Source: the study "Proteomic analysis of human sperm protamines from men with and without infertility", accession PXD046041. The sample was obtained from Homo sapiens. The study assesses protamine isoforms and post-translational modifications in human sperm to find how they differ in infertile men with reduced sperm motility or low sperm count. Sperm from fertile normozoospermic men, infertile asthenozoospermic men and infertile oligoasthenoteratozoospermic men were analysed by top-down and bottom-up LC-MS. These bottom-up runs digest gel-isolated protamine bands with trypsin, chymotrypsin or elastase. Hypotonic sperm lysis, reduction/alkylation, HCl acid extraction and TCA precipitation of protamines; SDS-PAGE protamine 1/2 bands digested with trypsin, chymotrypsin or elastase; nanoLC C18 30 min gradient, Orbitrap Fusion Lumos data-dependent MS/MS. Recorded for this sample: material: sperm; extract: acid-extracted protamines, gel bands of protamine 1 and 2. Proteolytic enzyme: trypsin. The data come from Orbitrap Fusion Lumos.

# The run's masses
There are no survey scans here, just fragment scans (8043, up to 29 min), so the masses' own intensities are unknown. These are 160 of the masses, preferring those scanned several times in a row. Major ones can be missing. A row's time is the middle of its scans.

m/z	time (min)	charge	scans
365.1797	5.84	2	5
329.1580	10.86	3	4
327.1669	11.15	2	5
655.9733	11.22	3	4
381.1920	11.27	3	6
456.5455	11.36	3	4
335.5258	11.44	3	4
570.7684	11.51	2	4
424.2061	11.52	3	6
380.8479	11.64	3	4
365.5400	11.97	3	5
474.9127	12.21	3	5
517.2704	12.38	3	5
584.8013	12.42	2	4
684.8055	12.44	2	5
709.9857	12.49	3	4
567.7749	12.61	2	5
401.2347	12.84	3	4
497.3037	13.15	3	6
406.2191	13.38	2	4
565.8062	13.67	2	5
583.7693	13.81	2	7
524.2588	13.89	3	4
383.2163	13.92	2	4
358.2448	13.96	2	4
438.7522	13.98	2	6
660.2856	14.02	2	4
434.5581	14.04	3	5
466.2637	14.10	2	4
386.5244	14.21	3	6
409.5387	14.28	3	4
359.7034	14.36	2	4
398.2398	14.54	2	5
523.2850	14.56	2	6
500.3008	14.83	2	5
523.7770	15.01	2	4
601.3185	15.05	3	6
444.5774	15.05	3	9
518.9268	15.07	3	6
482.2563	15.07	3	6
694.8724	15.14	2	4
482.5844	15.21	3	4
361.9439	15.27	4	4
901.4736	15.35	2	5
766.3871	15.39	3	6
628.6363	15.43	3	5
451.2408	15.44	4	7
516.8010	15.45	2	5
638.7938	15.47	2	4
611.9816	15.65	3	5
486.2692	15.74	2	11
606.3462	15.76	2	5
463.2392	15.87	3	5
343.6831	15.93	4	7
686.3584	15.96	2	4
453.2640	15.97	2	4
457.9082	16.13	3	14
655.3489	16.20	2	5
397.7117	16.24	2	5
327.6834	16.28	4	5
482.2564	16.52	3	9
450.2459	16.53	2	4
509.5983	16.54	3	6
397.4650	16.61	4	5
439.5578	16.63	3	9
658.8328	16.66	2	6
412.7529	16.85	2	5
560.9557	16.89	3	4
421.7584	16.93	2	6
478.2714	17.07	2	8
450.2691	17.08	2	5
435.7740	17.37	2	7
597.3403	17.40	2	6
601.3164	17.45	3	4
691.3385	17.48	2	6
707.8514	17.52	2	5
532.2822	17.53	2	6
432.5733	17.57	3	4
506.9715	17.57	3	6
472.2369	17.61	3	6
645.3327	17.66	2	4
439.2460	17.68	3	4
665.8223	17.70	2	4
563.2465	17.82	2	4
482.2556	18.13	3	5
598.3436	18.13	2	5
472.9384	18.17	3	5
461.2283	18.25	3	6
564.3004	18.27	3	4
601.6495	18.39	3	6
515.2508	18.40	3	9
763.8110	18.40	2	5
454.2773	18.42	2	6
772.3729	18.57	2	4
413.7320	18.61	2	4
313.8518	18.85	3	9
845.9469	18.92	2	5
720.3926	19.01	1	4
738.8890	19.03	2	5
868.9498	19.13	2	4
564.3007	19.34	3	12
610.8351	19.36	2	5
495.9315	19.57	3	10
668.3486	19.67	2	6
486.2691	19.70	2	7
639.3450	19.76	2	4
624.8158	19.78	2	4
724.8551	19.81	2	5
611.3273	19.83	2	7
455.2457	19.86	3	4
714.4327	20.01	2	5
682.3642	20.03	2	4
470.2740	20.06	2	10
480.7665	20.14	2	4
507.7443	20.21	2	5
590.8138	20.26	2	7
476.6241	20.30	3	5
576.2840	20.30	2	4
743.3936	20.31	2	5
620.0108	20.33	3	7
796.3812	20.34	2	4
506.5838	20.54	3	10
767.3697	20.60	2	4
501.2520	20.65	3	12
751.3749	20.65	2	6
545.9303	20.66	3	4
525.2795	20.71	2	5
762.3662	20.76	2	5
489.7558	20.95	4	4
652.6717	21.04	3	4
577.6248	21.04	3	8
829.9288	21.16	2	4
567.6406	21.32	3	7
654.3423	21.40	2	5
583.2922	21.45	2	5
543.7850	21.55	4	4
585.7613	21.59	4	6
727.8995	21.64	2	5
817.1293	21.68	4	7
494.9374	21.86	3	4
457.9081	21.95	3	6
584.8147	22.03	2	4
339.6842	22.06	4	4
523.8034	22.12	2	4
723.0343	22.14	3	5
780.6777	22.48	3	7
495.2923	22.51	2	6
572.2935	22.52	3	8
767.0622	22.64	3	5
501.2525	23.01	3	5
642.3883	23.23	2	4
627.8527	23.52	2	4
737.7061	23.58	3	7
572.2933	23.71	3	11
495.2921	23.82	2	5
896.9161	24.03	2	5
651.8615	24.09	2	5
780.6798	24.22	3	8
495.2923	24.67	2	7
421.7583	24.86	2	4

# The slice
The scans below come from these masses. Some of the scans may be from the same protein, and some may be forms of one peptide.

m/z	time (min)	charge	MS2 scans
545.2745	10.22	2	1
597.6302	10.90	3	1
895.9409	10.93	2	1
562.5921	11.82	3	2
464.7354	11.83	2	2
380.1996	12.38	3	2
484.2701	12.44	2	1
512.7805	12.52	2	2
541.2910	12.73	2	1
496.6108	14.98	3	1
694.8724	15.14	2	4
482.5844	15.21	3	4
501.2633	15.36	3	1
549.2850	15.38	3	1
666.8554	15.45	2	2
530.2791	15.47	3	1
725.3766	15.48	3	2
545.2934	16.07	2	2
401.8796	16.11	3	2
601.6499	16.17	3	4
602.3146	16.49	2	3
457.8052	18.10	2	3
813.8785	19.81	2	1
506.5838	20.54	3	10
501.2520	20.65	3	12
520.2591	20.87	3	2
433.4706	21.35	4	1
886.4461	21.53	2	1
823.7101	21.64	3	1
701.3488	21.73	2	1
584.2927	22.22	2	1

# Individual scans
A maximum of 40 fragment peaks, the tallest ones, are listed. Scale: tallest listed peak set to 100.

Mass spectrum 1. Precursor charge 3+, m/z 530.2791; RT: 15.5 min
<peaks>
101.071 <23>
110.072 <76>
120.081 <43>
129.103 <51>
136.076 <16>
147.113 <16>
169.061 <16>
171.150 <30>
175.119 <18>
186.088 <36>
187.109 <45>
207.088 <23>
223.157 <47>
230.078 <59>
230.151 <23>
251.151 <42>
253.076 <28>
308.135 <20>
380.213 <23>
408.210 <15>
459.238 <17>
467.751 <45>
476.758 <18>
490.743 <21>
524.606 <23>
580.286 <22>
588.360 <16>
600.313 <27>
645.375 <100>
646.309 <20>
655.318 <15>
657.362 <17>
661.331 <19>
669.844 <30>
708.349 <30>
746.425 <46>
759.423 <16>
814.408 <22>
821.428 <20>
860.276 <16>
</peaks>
Suggested sequence: HLGGSQQLLHNKQE, 0.75; alternatively none of these, 0.25
Annotation:
Q immonium 101.071
H immonium 110.072
a2 223.157
b2 251.151
p-17^3+ 524.606
b6 580.286
y5 655.318
b12^2+ 657.362
y12-17^2+ 661.331
y12^2+ 669.844
b7 708.349
b8 821.428

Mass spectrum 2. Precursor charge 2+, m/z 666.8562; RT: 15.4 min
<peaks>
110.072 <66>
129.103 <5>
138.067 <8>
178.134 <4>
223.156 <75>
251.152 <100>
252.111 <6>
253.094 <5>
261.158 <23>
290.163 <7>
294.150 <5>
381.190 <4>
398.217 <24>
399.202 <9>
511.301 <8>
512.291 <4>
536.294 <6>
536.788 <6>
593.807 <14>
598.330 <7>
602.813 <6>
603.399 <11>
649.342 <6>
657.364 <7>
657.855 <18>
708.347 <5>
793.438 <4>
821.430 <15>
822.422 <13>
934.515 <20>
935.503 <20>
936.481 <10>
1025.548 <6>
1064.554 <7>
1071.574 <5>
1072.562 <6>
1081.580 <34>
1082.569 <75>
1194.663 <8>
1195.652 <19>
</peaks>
Suggested sequence: HLGGSQ[Deamidated]QLLHNK, 0.45; alternatively HLGGSQQ[Deamidated]LLHNK, 0.35; alternatively none of these, 0.20
Annotation under the best match:
H immonium 110.072
y1-18 129.103
a2 223.156
b2 251.152
int(HN) 252.111
y2 261.158
b3-18 290.163
y3-17 381.190
y3 398.217
y4 511.301
b10^2+ 536.788
b11^2+ 593.807
y11^2+ 598.330
p-18^2+ 657.855
b8 822.422
b9 935.503
y9 1025.548
y10-18 1064.554
b10 1072.562
y10 1082.569
y11 1195.652

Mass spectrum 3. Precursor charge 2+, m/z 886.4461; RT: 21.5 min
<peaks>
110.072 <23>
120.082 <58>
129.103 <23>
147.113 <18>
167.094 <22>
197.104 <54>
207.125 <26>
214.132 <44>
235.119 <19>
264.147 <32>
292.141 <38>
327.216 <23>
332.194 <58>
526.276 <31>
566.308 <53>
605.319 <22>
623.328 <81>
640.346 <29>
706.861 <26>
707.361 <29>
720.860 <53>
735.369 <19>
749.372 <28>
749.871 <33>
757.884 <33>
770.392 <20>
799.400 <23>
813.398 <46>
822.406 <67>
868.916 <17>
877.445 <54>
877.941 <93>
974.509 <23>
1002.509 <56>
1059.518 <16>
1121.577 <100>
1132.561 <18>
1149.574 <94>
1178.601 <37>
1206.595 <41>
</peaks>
Suggested sequence: GRLPSEFSQFPH[Carbamidomethyl]GQK, 0.90
Annotation:
H immonium 110.072
F immonium 120.082
y1-18 129.103
y1 147.113
b2-17 197.104
b2 214.132
int(PH[Carbamidomethyl]-28) 264.147
int(PH[Carbamidomethyl]) 292.141
b3 327.216
y3 332.194
y4 526.276
y5 623.328
b6 640.346
b12^2+ 720.860
b13^2+ 749.372
b13^2+ 13C 749.871
y6 770.392
b14^2+ 813.398
p-18^2+ 877.445
p-17^2+ 877.941
a9 974.509
b9 1002.509
a10 1121.577
y9 1132.561
b10 1149.574

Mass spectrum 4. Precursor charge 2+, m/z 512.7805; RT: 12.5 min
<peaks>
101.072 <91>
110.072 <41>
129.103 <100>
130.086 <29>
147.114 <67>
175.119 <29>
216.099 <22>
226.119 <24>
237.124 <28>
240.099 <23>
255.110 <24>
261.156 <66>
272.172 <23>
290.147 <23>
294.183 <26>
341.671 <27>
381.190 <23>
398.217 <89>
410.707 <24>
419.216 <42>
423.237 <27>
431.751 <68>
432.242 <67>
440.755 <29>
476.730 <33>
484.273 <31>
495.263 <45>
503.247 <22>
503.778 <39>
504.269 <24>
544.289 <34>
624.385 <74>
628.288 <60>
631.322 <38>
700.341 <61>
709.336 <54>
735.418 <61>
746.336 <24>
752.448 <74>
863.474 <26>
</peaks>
Suggested sequence: GSQQLLHNK, 0.99
Annotation:
Q immonium 101.072
H immonium 110.072
y1-18 129.103
y1-17 130.086
y1 147.114
int(SQ) 216.099
b3-18 255.110
y2 261.156
y3-17 381.190
y3 398.217
y7-17^2+ 432.242
y7^2+ 440.755
y8^2+ 484.273
p-18^2+ 503.778
p-17^2+ 504.269
y5 624.385
y6-17 735.418
y6 752.448
y7-17 863.474

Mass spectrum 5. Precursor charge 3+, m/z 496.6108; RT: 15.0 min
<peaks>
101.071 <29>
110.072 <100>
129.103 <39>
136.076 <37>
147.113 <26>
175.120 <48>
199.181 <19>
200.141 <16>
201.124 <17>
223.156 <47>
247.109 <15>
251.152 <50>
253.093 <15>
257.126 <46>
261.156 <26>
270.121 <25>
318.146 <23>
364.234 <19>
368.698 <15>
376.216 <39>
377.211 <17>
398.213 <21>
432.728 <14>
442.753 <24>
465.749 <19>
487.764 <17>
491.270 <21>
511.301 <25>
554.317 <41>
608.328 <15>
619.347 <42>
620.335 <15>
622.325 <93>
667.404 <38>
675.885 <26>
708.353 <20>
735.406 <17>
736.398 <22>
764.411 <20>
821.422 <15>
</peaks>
Suggested sequence: no confident match

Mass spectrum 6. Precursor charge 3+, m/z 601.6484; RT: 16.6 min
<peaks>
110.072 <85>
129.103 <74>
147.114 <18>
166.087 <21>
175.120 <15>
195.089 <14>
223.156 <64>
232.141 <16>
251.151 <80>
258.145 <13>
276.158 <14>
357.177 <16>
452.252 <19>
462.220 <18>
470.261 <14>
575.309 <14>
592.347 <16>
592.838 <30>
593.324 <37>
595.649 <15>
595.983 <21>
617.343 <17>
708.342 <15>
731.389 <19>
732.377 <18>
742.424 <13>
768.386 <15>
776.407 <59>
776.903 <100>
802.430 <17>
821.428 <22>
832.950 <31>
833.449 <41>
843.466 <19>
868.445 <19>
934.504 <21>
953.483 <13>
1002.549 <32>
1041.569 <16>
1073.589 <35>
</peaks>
Suggested sequence: HLGGSQQLLHNKQEGR picked at isotope +1, 0.85; alternatively none of these, 0.15
Annotation:
H immonium 110.072
y1 175.120
a2 223.156
y2 232.141
b2 251.151
b11^2+ 593.324
p-17^3+ 595.649
p-17^3+ 13C 595.983
y5 617.343
b7 708.342
y6 731.389
y14^2+ 776.407
b14-18^2+ 776.903
b8 821.428
y15^2+ 832.950
y15^2+ 13C 833.449
y7 868.445
b9 934.504

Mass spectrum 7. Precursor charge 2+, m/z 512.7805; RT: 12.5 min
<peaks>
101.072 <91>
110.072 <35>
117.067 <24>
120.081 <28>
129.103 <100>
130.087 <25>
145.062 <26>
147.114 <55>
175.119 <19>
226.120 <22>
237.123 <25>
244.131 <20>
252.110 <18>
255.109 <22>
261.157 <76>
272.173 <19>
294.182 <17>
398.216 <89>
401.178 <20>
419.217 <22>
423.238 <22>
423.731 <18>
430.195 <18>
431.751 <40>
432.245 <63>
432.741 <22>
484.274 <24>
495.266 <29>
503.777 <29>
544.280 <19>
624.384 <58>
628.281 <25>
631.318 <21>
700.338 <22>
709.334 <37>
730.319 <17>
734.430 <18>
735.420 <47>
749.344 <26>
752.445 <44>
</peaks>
The same precursor as scan 4 and at about the same time. The peaks in common include that scan's y1, y2, y3, y5, y6 and y8^2+.
Suggested sequence: GSQQLLHNK, 0.99
Annotation:
Q immonium 101.072
H immonium 110.072
a2 117.067
y1-18 129.103
y1-17 130.087
b2 145.062
y1 147.114
y2-17 244.131
int(HN) 252.110
b3-18 255.109
y2 261.157
y3 398.216
b4 401.178
y7-17^2+ 432.245
y8^2+ 484.274
p-18^2+ 503.777
y5 624.384
y6-17 735.420
y6 752.445

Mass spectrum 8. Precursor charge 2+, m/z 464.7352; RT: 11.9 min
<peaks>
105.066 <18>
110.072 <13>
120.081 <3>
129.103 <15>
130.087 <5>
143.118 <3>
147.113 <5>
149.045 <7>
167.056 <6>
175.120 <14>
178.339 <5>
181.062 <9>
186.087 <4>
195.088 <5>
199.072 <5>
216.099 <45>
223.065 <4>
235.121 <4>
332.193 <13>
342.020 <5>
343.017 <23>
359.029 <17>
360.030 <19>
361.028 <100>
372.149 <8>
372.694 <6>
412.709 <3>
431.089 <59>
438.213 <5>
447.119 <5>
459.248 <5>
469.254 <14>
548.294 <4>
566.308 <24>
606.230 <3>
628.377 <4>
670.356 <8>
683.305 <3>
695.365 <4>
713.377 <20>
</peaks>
Suggested sequence: SQFPHGQK, 0.99
Annotation:
H immonium 110.072
F immonium 120.081
y1-18 129.103
y1-17 130.087
y1 147.113
b2-17 199.072
b2 216.099
y3 332.193
y7-17^2+ 412.709
y4 469.254
y5 566.308
y6 713.377

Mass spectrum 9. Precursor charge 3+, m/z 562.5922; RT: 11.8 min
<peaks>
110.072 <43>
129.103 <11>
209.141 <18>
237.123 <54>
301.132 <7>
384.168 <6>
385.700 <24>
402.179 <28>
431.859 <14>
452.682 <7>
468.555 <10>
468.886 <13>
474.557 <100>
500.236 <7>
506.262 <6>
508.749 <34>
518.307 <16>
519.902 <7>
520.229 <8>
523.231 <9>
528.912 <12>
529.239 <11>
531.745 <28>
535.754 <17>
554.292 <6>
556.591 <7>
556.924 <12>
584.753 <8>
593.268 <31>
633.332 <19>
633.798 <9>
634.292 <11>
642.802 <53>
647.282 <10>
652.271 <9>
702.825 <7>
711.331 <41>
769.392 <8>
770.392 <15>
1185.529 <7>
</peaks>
Suggested sequence: TYHVDANDHDQSRK, 0.99
Annotation:
H immonium 110.072
y1-18 129.103
a2 237.123
int(YH) 301.132
b3-18 384.168
y6^2+ 385.700
b3 402.179
y12^3+ 474.557
y8^2+ 500.236
y4 518.307
y13^3+ 528.912
y9^2+ 535.754
p-18^3+ 556.591
p-17^3+ 556.924
y10-17^2+ 584.753
y10^2+ 593.268
y5 633.332
y11-18^2+ 633.798
y11-17^2+ 634.292
y11^2+ 642.802
y12-17^2+ 702.825
y12^2+ 711.331
y6 770.392
y10 1185.529

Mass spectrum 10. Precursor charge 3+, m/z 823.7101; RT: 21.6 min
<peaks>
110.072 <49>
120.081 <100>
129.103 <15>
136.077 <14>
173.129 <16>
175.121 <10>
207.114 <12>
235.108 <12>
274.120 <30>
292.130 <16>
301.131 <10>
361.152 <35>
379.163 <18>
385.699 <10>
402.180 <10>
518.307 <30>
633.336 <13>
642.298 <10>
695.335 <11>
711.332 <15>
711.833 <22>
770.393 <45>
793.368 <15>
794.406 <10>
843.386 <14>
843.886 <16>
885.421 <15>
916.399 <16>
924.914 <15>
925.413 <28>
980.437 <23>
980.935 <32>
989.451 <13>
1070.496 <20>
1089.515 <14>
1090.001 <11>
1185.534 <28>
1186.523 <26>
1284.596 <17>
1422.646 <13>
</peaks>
Suggested sequence: GSFSIQ[Deamidated]YTYHVDANDHDQSRK, 0.45; alternatively GSFSIQYTYHVDANDHDQSRK picked at isotope +1, 0.25; alternatively GSFSIQYTYHVDAN[Deamidated]DHDQSRK, 0.05; alternatively none of these, 0.25
Annotation under the best match:
H immonium 110.072
F immonium 120.081
y1-18 129.103
Y immonium 136.077
int(SF-28) 207.114
int(SF) 235.108
b3-18 274.120
b3 292.130
int(YH) 301.131
b4-18 361.152
b4 379.163
y6^2+ 385.699
int(TYH) 402.180
y4 518.307
y5 633.336
y12^2+ 711.332
y12^2+ 13C 711.833
y6 770.393
y14^2+ 843.386
y14^2+ 13C 843.886
y7 885.421
y15-17^2+ 916.399
y15^2+ 924.914
y15^2+ 13C 925.413
y16-18^2+ 980.437
y16-17^2+ 980.935
y16^2+ 989.451
y9 1070.496
y18^2+ 1089.515
b10 1185.534
b11 1284.596

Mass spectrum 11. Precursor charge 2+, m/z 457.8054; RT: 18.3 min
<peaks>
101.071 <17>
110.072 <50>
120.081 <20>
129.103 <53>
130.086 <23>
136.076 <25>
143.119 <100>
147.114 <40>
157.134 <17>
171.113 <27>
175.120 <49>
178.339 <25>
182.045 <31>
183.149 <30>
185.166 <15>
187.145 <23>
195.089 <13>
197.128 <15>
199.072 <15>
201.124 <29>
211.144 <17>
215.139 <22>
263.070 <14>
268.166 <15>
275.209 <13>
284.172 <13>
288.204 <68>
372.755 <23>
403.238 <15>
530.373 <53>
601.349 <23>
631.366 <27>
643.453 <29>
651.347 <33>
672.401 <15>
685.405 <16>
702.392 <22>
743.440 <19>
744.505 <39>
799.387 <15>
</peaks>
Suggested sequence: GLTLAALKK, 0.98
Annotation:
y1-18 129.103
y1-17 130.086
a2 143.119
y1 147.114
b2 171.113
y2 275.209
y7^2+ 372.755
y5 530.373
y6 643.453
y7 744.505

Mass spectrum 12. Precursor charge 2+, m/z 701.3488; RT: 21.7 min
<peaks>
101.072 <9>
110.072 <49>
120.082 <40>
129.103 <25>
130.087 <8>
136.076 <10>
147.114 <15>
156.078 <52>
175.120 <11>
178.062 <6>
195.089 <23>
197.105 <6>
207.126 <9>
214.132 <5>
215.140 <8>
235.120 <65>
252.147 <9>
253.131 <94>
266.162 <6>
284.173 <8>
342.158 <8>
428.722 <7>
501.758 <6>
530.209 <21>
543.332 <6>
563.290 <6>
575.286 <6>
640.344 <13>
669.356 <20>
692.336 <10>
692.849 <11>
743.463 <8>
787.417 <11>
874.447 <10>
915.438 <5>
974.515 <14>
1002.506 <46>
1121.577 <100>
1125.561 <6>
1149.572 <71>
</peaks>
Against scan 3, the neutral mass is about 370.19 Da lighter. Recurring here: scan 3's b2, b6, b9 and b10. Shifted by that mass: scan 3's y4 to 156.078 (y1 here), y5 to 253.131 (y2 here).
Suggested sequence: GRLPSEFSQFPH, 0.99
Annotation:
Q immonium 101.072
H immonium 110.072
F immonium 120.082
y1 156.078
b2-17 197.105
b2 214.132
y2-18 235.120
y2 253.131
b8-18^2+ 428.722
b9^2+ 501.758
b10^2+ 575.286
b6 640.344
b7 787.417
b8 874.447
a9 974.515
b9 1002.506
a10 1121.577
b10 1149.572

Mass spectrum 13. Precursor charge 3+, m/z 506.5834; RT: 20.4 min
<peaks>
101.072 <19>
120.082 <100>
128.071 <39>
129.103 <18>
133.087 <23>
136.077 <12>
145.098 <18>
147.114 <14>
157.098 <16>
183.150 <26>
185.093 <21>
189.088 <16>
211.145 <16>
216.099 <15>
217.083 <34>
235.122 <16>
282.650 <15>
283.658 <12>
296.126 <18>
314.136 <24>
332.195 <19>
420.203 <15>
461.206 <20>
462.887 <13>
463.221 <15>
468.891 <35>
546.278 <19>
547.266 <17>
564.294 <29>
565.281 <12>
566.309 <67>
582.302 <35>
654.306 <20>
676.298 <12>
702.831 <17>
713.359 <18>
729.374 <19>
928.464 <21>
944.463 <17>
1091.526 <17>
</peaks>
Suggested sequence: LPSEFSQFPH[Oxidation]GQK, 0.60; alternatively LPSEFSQFP[Oxidation]HGQK, 0.10; alternatively none of these, 0.30
Annotation under the best match:
Q immonium 101.072
F immonium 120.082
y1-18 129.103
y1 147.114
a2 183.150
b2 211.145
int(PSE-18) 296.126
int(PSE) 314.136
y3 332.195
int(PSEF) 461.206
y12^3+ 468.891
y5-17 565.281
y5 582.302
y11^2+ 654.306
int(PSEFSQ) 676.298
y12^2+ 702.831
y6 729.374
y8 944.463
y9 1091.526

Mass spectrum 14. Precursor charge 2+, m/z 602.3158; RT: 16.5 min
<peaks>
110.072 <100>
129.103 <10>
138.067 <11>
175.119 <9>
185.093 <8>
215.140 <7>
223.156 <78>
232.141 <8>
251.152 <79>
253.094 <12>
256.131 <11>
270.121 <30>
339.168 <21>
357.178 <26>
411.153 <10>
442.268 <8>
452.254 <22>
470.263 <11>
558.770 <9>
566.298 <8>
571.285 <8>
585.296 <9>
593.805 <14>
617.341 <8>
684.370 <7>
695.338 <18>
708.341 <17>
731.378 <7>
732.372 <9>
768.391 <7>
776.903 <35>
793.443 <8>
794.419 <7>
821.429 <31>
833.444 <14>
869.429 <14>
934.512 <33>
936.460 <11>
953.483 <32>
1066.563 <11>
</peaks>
Suggested sequence: HLGGSQQLLHN, 0.99
Annotation:
H immonium 110.072
a2 223.156
b2 251.152
y2-17 253.094
y2 270.121
p-17^2+ 593.805
b7 708.341
b8 821.429
b9 934.512
y9-17 936.460
y9 953.483
y10 1066.563

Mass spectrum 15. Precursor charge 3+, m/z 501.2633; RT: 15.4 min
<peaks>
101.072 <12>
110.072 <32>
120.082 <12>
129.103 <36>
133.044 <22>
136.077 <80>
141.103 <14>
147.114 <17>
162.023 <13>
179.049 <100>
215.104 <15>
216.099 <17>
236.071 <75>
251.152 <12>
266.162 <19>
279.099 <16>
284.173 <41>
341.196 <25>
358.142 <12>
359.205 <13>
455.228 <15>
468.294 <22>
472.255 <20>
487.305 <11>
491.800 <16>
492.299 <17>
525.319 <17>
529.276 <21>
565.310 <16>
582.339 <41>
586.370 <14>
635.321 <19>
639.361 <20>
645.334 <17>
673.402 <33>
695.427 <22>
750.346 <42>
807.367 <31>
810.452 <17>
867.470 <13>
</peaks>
Suggested sequence: KSQQYD[Carbamidomethyl]LNALHK, 0.70; alternatively none of these, 0.30
Annotation:
Q immonium 101.072
H immonium 110.072
y1-18 129.103
Y immonium 136.077
y1 147.114
y2-18 266.162
y2 284.173
b4-17 455.228
y4 468.294
b4 472.255
y5-17 565.310
y5 582.339
b5 635.321
y6 695.427
b6 807.367
y7 867.470

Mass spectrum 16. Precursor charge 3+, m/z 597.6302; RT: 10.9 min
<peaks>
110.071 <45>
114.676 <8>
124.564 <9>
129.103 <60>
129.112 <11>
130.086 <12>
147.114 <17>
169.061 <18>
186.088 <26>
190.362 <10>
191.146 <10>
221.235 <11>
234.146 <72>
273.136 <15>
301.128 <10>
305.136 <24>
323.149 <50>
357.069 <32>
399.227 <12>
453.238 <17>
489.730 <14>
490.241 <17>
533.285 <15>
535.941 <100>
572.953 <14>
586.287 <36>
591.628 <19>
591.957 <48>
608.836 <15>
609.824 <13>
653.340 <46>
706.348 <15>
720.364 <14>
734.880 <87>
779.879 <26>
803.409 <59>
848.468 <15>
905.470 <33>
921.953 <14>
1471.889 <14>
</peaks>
Suggested sequence: GQHYSGQKGKQQTESK, 0.99
Annotation:
H immonium 110.071
y1-18 129.103
y1-17 130.086
y1 147.114
b2-17 169.061
b2 186.088
y2 234.146
int(HY-28) 273.136
int(HY) 301.128
b3-18 305.136
b3 323.149
y8^2+ 453.238
y14^3+ 535.941
p-18^3+ 591.628
p-17^3+ 591.957
y11^2+ 609.824
y12^2+ 653.340
b13-17^2+ 706.348
y6 720.364
y13^2+ 734.880
y14^2+ 803.409
y8 905.470

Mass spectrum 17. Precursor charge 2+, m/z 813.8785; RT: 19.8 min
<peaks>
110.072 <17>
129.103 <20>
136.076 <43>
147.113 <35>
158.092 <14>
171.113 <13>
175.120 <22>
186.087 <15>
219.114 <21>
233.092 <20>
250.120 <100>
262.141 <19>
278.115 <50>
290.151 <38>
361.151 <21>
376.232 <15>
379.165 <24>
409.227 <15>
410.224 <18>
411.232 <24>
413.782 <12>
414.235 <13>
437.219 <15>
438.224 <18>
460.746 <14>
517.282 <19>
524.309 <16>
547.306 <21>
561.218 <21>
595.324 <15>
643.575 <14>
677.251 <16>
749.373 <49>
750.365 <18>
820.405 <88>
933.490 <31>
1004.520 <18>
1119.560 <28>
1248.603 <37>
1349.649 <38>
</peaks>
Suggested sequence: NYTEDAIASDSEAIK, 0.99
Annotation:
y1-18 129.103
Y immonium 136.076
y1 147.113
a2 250.120
b2 278.115
b3-18 361.151
b3 379.165
y5 547.306
b6-17 677.251
y7 749.373
y8 820.405
y9 933.490
y10 1004.520
y11 1119.560
y12 1248.603
y13 1349.649

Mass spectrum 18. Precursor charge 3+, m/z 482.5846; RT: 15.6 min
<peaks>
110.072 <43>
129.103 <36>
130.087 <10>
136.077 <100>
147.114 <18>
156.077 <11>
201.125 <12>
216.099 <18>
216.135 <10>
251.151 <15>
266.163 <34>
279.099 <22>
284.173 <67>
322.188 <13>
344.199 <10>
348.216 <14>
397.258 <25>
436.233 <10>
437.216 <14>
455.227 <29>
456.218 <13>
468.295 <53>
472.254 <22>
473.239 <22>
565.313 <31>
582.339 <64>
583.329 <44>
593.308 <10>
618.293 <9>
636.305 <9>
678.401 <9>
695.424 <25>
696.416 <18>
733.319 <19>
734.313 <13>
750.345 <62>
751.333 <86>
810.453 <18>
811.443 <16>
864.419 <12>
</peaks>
Suggested sequence: KSQQ[Deamidated]YDLNALHK, 0.80; alternatively KSQ[Deamidated]QYDLNALHK, 0.15
Annotation under the best match:
H immonium 110.072
y1-18 129.103
y1-17 130.087
Y immonium 136.077
y1 147.114
int(SQ) 216.099
b2 216.135
int(LH) 251.151
y2-18 266.163
int(YD) 279.099
y2 284.173
int(ALH) 322.188
b3 344.199
y6^2+ 348.216
y3 397.258
int(NALH) 436.233
b4-18 455.227
y4 468.295
b4 473.239
y5-17 565.313
y5 582.339
b5-18 618.293
b5 636.305
y6-17 678.401
y6 695.424
b6-18 733.319
b6 751.333
y7 810.453
b7 864.419

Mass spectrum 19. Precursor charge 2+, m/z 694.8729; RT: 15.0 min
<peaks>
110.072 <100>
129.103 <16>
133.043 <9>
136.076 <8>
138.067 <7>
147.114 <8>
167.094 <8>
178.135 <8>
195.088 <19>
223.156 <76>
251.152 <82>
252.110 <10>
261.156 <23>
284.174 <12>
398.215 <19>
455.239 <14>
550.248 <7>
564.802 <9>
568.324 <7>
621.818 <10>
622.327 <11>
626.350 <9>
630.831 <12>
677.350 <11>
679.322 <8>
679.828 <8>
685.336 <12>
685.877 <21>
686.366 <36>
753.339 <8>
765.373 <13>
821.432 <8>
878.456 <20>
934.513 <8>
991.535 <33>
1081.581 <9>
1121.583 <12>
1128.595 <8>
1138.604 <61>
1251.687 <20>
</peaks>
Relative to scan 14, the neutral mass is about 185.11 Da heavier. The peaks in common include that scan's b2, b8 and b9. Shifted by that mass: scan 14's y2 to 455.239 (y3 here), y9 to 1138.604 (y10 here), y10 to 1251.687 (y11 here).
Suggested sequence: HLGGSQQLLH[Carbamidomethyl]NK, 0.70; alternatively none of these, 0.30
Annotation:
H immonium 110.072
y1-18 129.103
y1 147.114
a2 223.156
b2 251.152
y2 261.156
y3 455.239
b10^2+ 564.802
y4 568.324
b11^2+ 621.818
y11^2+ 626.350
p-18^2+ 685.877
p-17^2+ 686.366
b8 821.432
b9 934.513
y9 1081.581
y10-17 1121.583
b10 1128.595
y10 1138.604
y11 1251.687

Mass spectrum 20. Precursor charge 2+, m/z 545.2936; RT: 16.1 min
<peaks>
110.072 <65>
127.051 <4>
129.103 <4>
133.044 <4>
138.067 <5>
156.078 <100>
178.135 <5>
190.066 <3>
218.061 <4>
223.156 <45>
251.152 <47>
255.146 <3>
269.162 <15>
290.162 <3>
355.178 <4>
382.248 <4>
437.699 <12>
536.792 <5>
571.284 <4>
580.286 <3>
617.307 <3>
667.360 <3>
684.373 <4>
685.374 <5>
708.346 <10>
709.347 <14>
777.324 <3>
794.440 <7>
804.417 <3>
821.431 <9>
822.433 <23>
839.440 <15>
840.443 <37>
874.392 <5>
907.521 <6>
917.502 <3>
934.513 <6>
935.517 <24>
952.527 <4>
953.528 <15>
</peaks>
Against scan 14, this peptide measures about 114.04 Da lighter. Recurring here: that scan's b2, b7, b8 and b9. Moved by the same mass: scan 14's y2 to 156.078 (y1 here), y9 to 839.440 (y8 here), y10 to 952.527 (y9 here).
Suggested sequence: HLGGSQQLLH, 0.99
Annotation:
H immonium 110.072
y1-18 138.067
y1 156.078
a2 223.156
b2 251.152
y2 269.162
b3-18 290.162
y3 382.248
b6 580.286
b7 708.346
b8 821.431
y8 839.440
b9 934.513
y9 952.527

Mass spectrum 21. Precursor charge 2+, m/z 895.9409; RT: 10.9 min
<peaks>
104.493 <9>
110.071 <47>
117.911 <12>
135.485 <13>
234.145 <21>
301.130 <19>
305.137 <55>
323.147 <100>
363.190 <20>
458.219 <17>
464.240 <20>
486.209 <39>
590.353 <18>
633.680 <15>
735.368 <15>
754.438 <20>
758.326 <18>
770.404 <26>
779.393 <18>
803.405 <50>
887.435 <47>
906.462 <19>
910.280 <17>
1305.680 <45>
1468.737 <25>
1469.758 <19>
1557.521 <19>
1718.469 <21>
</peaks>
The same neutral mass as scan 16, at another charge and at about the same time. Shared peaks include that scan's b3, y2 and y14^2+.
Suggested sequence: GQHYSGQKGKQQTESK, 0.90
Annotation:
H immonium 110.071
y2 234.145
int(HY) 301.130
b3-18 305.137
b3 323.147
y3 363.190
a4 458.219
y4 464.240
b4 486.209
b7 758.326
y14^2+ 803.405
p-17^2+ 887.435
y12 1305.680
y13 1468.737

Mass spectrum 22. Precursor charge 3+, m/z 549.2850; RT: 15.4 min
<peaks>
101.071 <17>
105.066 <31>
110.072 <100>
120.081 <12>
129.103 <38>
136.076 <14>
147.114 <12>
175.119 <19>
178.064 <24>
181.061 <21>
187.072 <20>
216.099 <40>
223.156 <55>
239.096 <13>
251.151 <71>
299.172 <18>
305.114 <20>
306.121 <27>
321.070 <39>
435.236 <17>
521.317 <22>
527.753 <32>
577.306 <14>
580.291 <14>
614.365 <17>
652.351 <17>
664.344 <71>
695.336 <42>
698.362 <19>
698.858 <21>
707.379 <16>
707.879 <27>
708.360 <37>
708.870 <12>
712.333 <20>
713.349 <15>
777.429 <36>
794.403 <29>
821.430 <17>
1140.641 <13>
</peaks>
Compared with scan 14, this peptide measures about 442.22 Da heavier. Shared peaks include that scan's b2 and b8. Shifted by that mass: scan 14's y2 to 712.333 (y6 here).
Suggested sequence: HLGGSQQLLHNKQEG, 0.70; alternatively none of these, 0.30
Annotation:
Q immonium 101.071
H immonium 110.072
y2-18 187.072
a2 223.156
b2 251.151
b6 580.291
y13^2+ 698.362
y13^2+ 13C 698.858
y6 712.333
b8 821.430

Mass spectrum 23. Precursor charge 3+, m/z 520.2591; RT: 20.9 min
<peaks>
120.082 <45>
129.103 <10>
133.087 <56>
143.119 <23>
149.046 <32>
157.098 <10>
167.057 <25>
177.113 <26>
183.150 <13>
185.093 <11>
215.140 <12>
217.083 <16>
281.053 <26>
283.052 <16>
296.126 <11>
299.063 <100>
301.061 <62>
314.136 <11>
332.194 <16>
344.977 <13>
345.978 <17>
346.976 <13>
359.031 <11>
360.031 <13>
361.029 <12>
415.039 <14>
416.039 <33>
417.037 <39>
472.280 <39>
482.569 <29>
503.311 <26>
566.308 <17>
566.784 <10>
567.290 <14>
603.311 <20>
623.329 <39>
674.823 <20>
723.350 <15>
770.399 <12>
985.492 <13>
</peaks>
Compared with scan 3, this peptide measures about 213.12 Da lighter. Recurring here: that scan's y3, y5 and y6.
Suggested sequence: LPSEFSQFPH[Carbamidomethyl]GQK, 0.70; alternatively none of these, 0.30
Annotation:
F immonium 120.082
y1-18 129.103
a2 183.150
y3 332.194
y12^3+ 482.569
y9^2+ 566.784
y9^2+ 13C 567.290
y5 623.329
y11^2+ 674.823
y12^2+ 723.350
y6 770.399
y8 985.492

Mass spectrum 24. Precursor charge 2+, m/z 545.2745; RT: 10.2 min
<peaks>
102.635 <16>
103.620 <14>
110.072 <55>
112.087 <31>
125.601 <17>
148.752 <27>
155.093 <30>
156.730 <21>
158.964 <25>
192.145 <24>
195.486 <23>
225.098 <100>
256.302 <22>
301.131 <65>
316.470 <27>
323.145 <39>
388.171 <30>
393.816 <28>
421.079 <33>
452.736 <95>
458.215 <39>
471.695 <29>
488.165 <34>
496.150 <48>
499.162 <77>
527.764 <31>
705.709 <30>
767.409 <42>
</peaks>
Relative to scan 21, this peptide measures about 701.33 Da lighter. Recurring here: scan 21's b3. Moved by the same mass, divided by the ion's charge: that scan's y13 to 767.409 (y7 here), y14^2+ to 452.736 (y8^2+ here).
Suggested sequence: GQHYSGQKGK, 0.60; alternatively none of these, 0.40
Annotation:
H immonium 110.072
b3 323.145
y8^2+ 452.736
y7 767.409

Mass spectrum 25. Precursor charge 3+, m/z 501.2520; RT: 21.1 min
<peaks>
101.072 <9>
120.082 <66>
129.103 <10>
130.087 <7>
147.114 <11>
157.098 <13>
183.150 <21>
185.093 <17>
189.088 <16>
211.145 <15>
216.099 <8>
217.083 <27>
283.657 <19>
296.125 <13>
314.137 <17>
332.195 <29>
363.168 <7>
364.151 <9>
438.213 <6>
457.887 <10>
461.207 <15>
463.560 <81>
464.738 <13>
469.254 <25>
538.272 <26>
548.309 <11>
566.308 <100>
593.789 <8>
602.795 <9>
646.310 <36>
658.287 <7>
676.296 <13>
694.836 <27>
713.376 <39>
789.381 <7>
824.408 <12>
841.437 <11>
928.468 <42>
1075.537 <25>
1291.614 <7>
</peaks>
Relative to scan 8, the neutral mass is about 573.28 Da heavier. Shared peaks include that scan's y1, y3, y4, y5 and y6. Shifted by that mass: scan 8's b2 to 789.381 (b7 here).
Suggested sequence: LPSEFSQFPHGQK, 0.99
Annotation:
Q immonium 101.072
F immonium 120.082
y1-18 129.103
y1-17 130.087
y1 147.114
int(PS-28) 157.098
a2 183.150
int(PS) 185.093
int(SE-28) 189.088
b2 211.145
int(SQ) 216.099
int(SE) 217.083
y5^2+ 283.657
int(PSE-18) 296.125
int(PSE) 314.137
y3 332.195
int(FSQ) 363.168
int(SEF) 364.151
int(PSEF) 461.207
y12^3+ 463.560
y8^2+ 464.738
y4 469.254
y9^2+ 538.272
y5 566.308
y10-18^2+ 593.789
y10^2+ 602.795
y11^2+ 646.310
int(PSEFSQ) 676.296
y12^2+ 694.836
y6 713.376
b7 789.381
y7-17 824.408
y7 841.437
y8 928.468
y9 1075.537
y11 1291.614

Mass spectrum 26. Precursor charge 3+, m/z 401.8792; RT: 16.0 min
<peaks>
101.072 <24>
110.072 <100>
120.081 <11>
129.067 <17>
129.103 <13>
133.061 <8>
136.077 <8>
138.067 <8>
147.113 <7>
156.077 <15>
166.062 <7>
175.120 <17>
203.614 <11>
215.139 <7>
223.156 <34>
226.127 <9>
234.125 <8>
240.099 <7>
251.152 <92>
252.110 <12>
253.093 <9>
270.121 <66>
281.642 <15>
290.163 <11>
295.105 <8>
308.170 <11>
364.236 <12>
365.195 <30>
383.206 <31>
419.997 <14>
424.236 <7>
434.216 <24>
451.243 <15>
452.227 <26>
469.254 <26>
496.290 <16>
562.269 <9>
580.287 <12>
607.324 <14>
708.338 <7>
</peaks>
Compared with scan 20, the neutral mass is about 114.04 Da heavier. The peaks in common include that scan's b2 and b6. Shifted by that mass: scan 20's y1 to 270.121 (y2 here), y2 to 383.206 (y3 here), y3 to 496.290 (y4 here).
Suggested sequence: HLGGSQQLLHN, 0.99
Annotation:
Q immonium 101.072
H immonium 110.072
y1 133.061
a2 223.156
b2 251.152
y2-18 252.110
y2-17 253.093
y2 270.121
b6-18^2+ 281.642
b3-18 290.163
b3 308.170
int(LLH) 364.236
b4 365.195
y3 383.206
a5 424.236
b5-18 434.216
b5 452.227
y4 496.290
b6 580.287
y5-17 607.324

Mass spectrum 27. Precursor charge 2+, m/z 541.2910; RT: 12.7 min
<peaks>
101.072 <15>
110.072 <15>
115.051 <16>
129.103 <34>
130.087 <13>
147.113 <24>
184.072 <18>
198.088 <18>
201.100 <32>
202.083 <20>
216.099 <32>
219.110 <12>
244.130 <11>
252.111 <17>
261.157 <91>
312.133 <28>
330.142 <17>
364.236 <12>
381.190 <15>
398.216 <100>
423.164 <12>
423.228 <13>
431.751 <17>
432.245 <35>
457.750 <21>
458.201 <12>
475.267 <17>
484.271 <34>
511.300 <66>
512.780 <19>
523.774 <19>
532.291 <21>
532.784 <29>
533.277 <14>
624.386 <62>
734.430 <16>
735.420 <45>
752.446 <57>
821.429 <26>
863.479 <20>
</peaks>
Compared with scan 4, this peptide measures about 57.02 Da heavier. The peaks in common include scan 4's y1, y2, y3, y5, y6 and y8^2+.
Suggested sequence: GGSQQLLHNK, 0.99
Annotation:
Q immonium 101.072
H immonium 110.072
b2 115.051
y1-18 129.103
y1-17 130.087
y1 147.113
b3-18 184.072
int(SQ-18) 198.088
b3 202.083
int(SQ) 216.099
y2-17 244.130
int(HN) 252.111
y2 261.157
b4-18 312.133
b4 330.142
int(LLH) 364.236
y3-17 381.190
y3 398.216
y7-17^2+ 432.245
b5 458.201
y8-18^2+ 475.267
y8^2+ 484.271
y4 511.300
y9^2+ 512.780
p-18^2+ 532.291
p-17^2+ 532.784
y5 624.386
y6-17 735.420
y6 752.446
b8 821.429
y7-17 863.479

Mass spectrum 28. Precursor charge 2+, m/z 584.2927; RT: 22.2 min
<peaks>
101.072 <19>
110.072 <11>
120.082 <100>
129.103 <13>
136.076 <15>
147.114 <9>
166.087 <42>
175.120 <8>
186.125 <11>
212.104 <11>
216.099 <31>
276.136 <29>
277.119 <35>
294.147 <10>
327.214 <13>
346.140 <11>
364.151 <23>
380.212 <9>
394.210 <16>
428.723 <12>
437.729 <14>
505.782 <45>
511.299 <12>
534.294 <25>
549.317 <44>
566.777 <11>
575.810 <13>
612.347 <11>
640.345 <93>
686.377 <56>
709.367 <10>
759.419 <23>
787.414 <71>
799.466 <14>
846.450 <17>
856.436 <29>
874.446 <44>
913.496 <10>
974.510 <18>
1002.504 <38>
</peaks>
Relative to scan 12, the neutral mass is about 234.11 Da lighter. Recurring here: scan 12's b6, b7, b8 and b9.
Suggested sequence: GRLPSEFSQF, 0.99
Annotation:
Q immonium 101.072
F immonium 120.082
y1 166.087
int(SQ) 216.099
y2-18 276.136
y2-17 277.119
y2 294.147
b3 327.214
y3-17 364.151
b7^2+ 394.210
b8-18^2+ 428.723
b8^2+ 437.729
b5 511.299
a6 612.347
b6 640.345
a7 759.419
b7 787.414
a8 846.450
b8-18 856.436
b8 874.446
a9 974.510
b9 1002.504

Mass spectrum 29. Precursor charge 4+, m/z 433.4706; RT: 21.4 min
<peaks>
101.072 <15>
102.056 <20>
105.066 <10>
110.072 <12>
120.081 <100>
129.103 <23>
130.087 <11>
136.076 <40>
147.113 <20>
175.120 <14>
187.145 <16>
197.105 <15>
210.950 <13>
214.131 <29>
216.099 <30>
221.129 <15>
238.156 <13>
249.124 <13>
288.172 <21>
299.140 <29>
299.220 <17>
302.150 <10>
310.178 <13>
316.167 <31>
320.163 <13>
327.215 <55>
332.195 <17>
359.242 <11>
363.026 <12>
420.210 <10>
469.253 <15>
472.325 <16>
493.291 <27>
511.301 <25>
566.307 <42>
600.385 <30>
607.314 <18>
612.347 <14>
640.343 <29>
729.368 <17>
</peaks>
Suggested sequence: none found

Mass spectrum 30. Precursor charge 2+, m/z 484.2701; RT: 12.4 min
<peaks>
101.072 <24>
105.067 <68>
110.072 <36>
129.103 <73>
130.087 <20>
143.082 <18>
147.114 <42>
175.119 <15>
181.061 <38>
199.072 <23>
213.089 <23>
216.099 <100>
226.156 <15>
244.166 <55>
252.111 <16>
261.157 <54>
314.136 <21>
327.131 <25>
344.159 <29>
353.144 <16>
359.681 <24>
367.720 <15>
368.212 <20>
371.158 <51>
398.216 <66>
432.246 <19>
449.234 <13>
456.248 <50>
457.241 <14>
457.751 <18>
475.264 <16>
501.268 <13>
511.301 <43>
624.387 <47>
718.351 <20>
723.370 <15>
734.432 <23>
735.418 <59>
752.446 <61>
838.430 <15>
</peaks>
Compared with scan 4, the neutral mass is about 57.02 Da lighter. Shared peaks include scan 4's y1, y2, y3, y5 and y6.
Suggested sequence: SQQLLHNK, 0.99
Annotation:
Q immonium 101.072
H immonium 110.072
y1-18 129.103
y1-17 130.087
y1 147.114
b2-17 199.072
b2 216.099
int(HN) 252.111
y2 261.157
b3-17 327.131
b3 344.159
y6-17^2+ 368.212
y3 398.216
y7-17^2+ 432.246
b4 457.241
p-18^2+ 475.264
y4 511.301
y5 624.387
y6-17 735.418
y6 752.446

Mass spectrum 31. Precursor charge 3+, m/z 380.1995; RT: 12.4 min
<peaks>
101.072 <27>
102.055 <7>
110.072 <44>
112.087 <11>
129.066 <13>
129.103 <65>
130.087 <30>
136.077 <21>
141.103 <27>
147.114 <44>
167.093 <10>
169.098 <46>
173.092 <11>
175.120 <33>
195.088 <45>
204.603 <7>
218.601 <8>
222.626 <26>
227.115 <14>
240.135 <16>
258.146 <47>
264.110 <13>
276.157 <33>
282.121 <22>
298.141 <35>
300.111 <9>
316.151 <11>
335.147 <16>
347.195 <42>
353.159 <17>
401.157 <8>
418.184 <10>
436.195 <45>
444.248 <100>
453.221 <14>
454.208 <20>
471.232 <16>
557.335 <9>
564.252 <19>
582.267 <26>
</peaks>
Suggested sequence: GHSATQLPAEK, 0.99
Annotation:
Q immonium 101.072
E immonium 102.055
H immonium 110.072
y1-18 129.103
y1-17 130.087
int(PA-28) 141.103
y1 147.114
a2 167.093
int(PA) 169.098
int(AT) 173.092
b2 195.088
b5-18^2+ 218.601
y4^2+ 222.626
y2-18 258.146
b3-18 264.110
y2 276.157
b3 282.121
int(PAE) 298.141
b4-18 335.147
y3 347.195
b4 353.159
b5-18 436.195
y4 444.248
b5 454.208
y5 557.335
b6-18 564.252
b6 582.267

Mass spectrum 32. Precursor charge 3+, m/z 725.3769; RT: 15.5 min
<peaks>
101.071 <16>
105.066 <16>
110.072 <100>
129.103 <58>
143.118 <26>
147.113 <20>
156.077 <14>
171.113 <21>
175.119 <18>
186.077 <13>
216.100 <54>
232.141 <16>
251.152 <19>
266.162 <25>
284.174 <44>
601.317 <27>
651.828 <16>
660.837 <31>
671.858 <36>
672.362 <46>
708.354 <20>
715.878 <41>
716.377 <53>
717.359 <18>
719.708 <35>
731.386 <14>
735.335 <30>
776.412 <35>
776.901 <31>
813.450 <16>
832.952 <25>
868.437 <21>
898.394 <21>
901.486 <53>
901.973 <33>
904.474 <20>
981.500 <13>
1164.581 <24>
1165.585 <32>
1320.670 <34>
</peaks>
Suggested sequence: SQ[Deamidated]RHLGGSQQLLHNKQEGR, 0.30; alternatively SQRHLGGSQ[Deamidated]QLLHNKQEGR, 0.20; alternatively SQRHLGGSQQ[Deamidated]LLHNKQEGR, 0.15; alternatively SQR[Deamidated]HLGGSQQLLHNKQEGR, 0.10; alternatively none of these, 0.25
Annotation under the best match:
Q immonium 101.071
H immonium 110.072
y1 175.119
y2 232.141
p-17^3+ 719.708
y6 731.386
y14^2+ 776.412
y15^2+ 832.952
y7 868.437
y16^2+ 901.486

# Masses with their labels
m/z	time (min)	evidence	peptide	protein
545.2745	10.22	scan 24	GQHYSGQKGK (uncertain)	SEMG1, if the peptide is right
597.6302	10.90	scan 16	GQHYSGQKGKQQTESK	SEMG1
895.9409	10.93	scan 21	GQHYSGQKGKQQTESK	SEMG1
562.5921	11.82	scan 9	TYHVDANDHDQSRK	SEMG1
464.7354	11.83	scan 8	SQFPHGQK	SEMG1 (or a close relative)
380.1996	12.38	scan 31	GHSATQLPAEK	H1-7
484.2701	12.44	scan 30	SQQLLHNK	SEMG1
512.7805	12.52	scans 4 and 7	GSQQLLHNK	SEMG1
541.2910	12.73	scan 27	GGSQQLLHNK	SEMG1
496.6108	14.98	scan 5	unknown	-
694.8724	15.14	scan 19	HLGGSQQLLH[Carbamidomethyl]NK (uncertain)	SEMG1, if the peptide is right
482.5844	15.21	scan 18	KSQQ[Deamidated]YDLNALHK (site uncertain)	SEMG1 (or a close relative)
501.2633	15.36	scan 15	KSQQYD[Carbamidomethyl]LNALHK (uncertain)	SEMG1 (or a close relative), if the peptide is right
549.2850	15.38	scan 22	HLGGSQQLLHNKQEG (uncertain)	SEMG1, if the peptide is right
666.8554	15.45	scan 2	HLGGSQ[Deamidated]QLLHNK (only a guess)	SEMG1, if the peptide is right
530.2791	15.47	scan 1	HLGGSQQLLHNKQE (uncertain)	SEMG1, if the peptide is right
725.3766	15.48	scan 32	SQ[Deamidated]RHLGGSQQLLHNKQEGR (only a guess)	SEMG1, if the peptide is right
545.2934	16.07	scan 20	HLGGSQQLLH	SEMG1
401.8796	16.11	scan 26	HLGGSQQLLHN	SEMG1
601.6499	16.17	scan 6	HLGGSQQLLHNKQEGR picked at isotope +1	SEMG1
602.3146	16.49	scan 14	HLGGSQQLLHN	SEMG1
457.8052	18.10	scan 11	GLTLAALKK	H1-7
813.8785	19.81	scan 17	NYTEDAIASDSEAIK	PSMA8
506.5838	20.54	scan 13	LPSEFSQFPH[Oxidation]GQK (uncertain)	SEMG1, if the peptide is right
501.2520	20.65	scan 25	LPSEFSQFPHGQK	SEMG1
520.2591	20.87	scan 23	LPSEFSQFPH[Carbamidomethyl]GQK (uncertain)	SEMG1, if the peptide is right
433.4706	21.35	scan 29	unknown	-
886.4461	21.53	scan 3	GRLPSEFSQFPH[Carbamidomethyl]GQK	SEMG1
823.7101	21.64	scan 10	GSFSIQ[Deamidated]YTYHVDANDHDQSRK (only a guess)	SEMG1, if the peptide is right
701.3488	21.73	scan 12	GRLPSEFSQFPH	SEMG1
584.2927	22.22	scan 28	GRLPSEFSQF	SEMG1

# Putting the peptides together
- Scans 3, 4, 6, 7, 8, 9, 12, 14, 16, 18, 20, 21, 25, 26, 27, 28 and 30: 14 peptides of Semenogelin-1 (SEMG1, P04279). These scans cover residues 30-60, 68-92 and 99-114 of its 462 residues. 2 of the peptides could also come from a close relative. Scans 1, 2, 10, 13, 15, 19, 22, 23, 24 and 32 may belong here too.
- Scans 11 and 31: 2 peptides of Testis-specific H1 histone (H1-7, Q75WM6). These scans cover residues 34-44 and 73-81 of its 255 residues.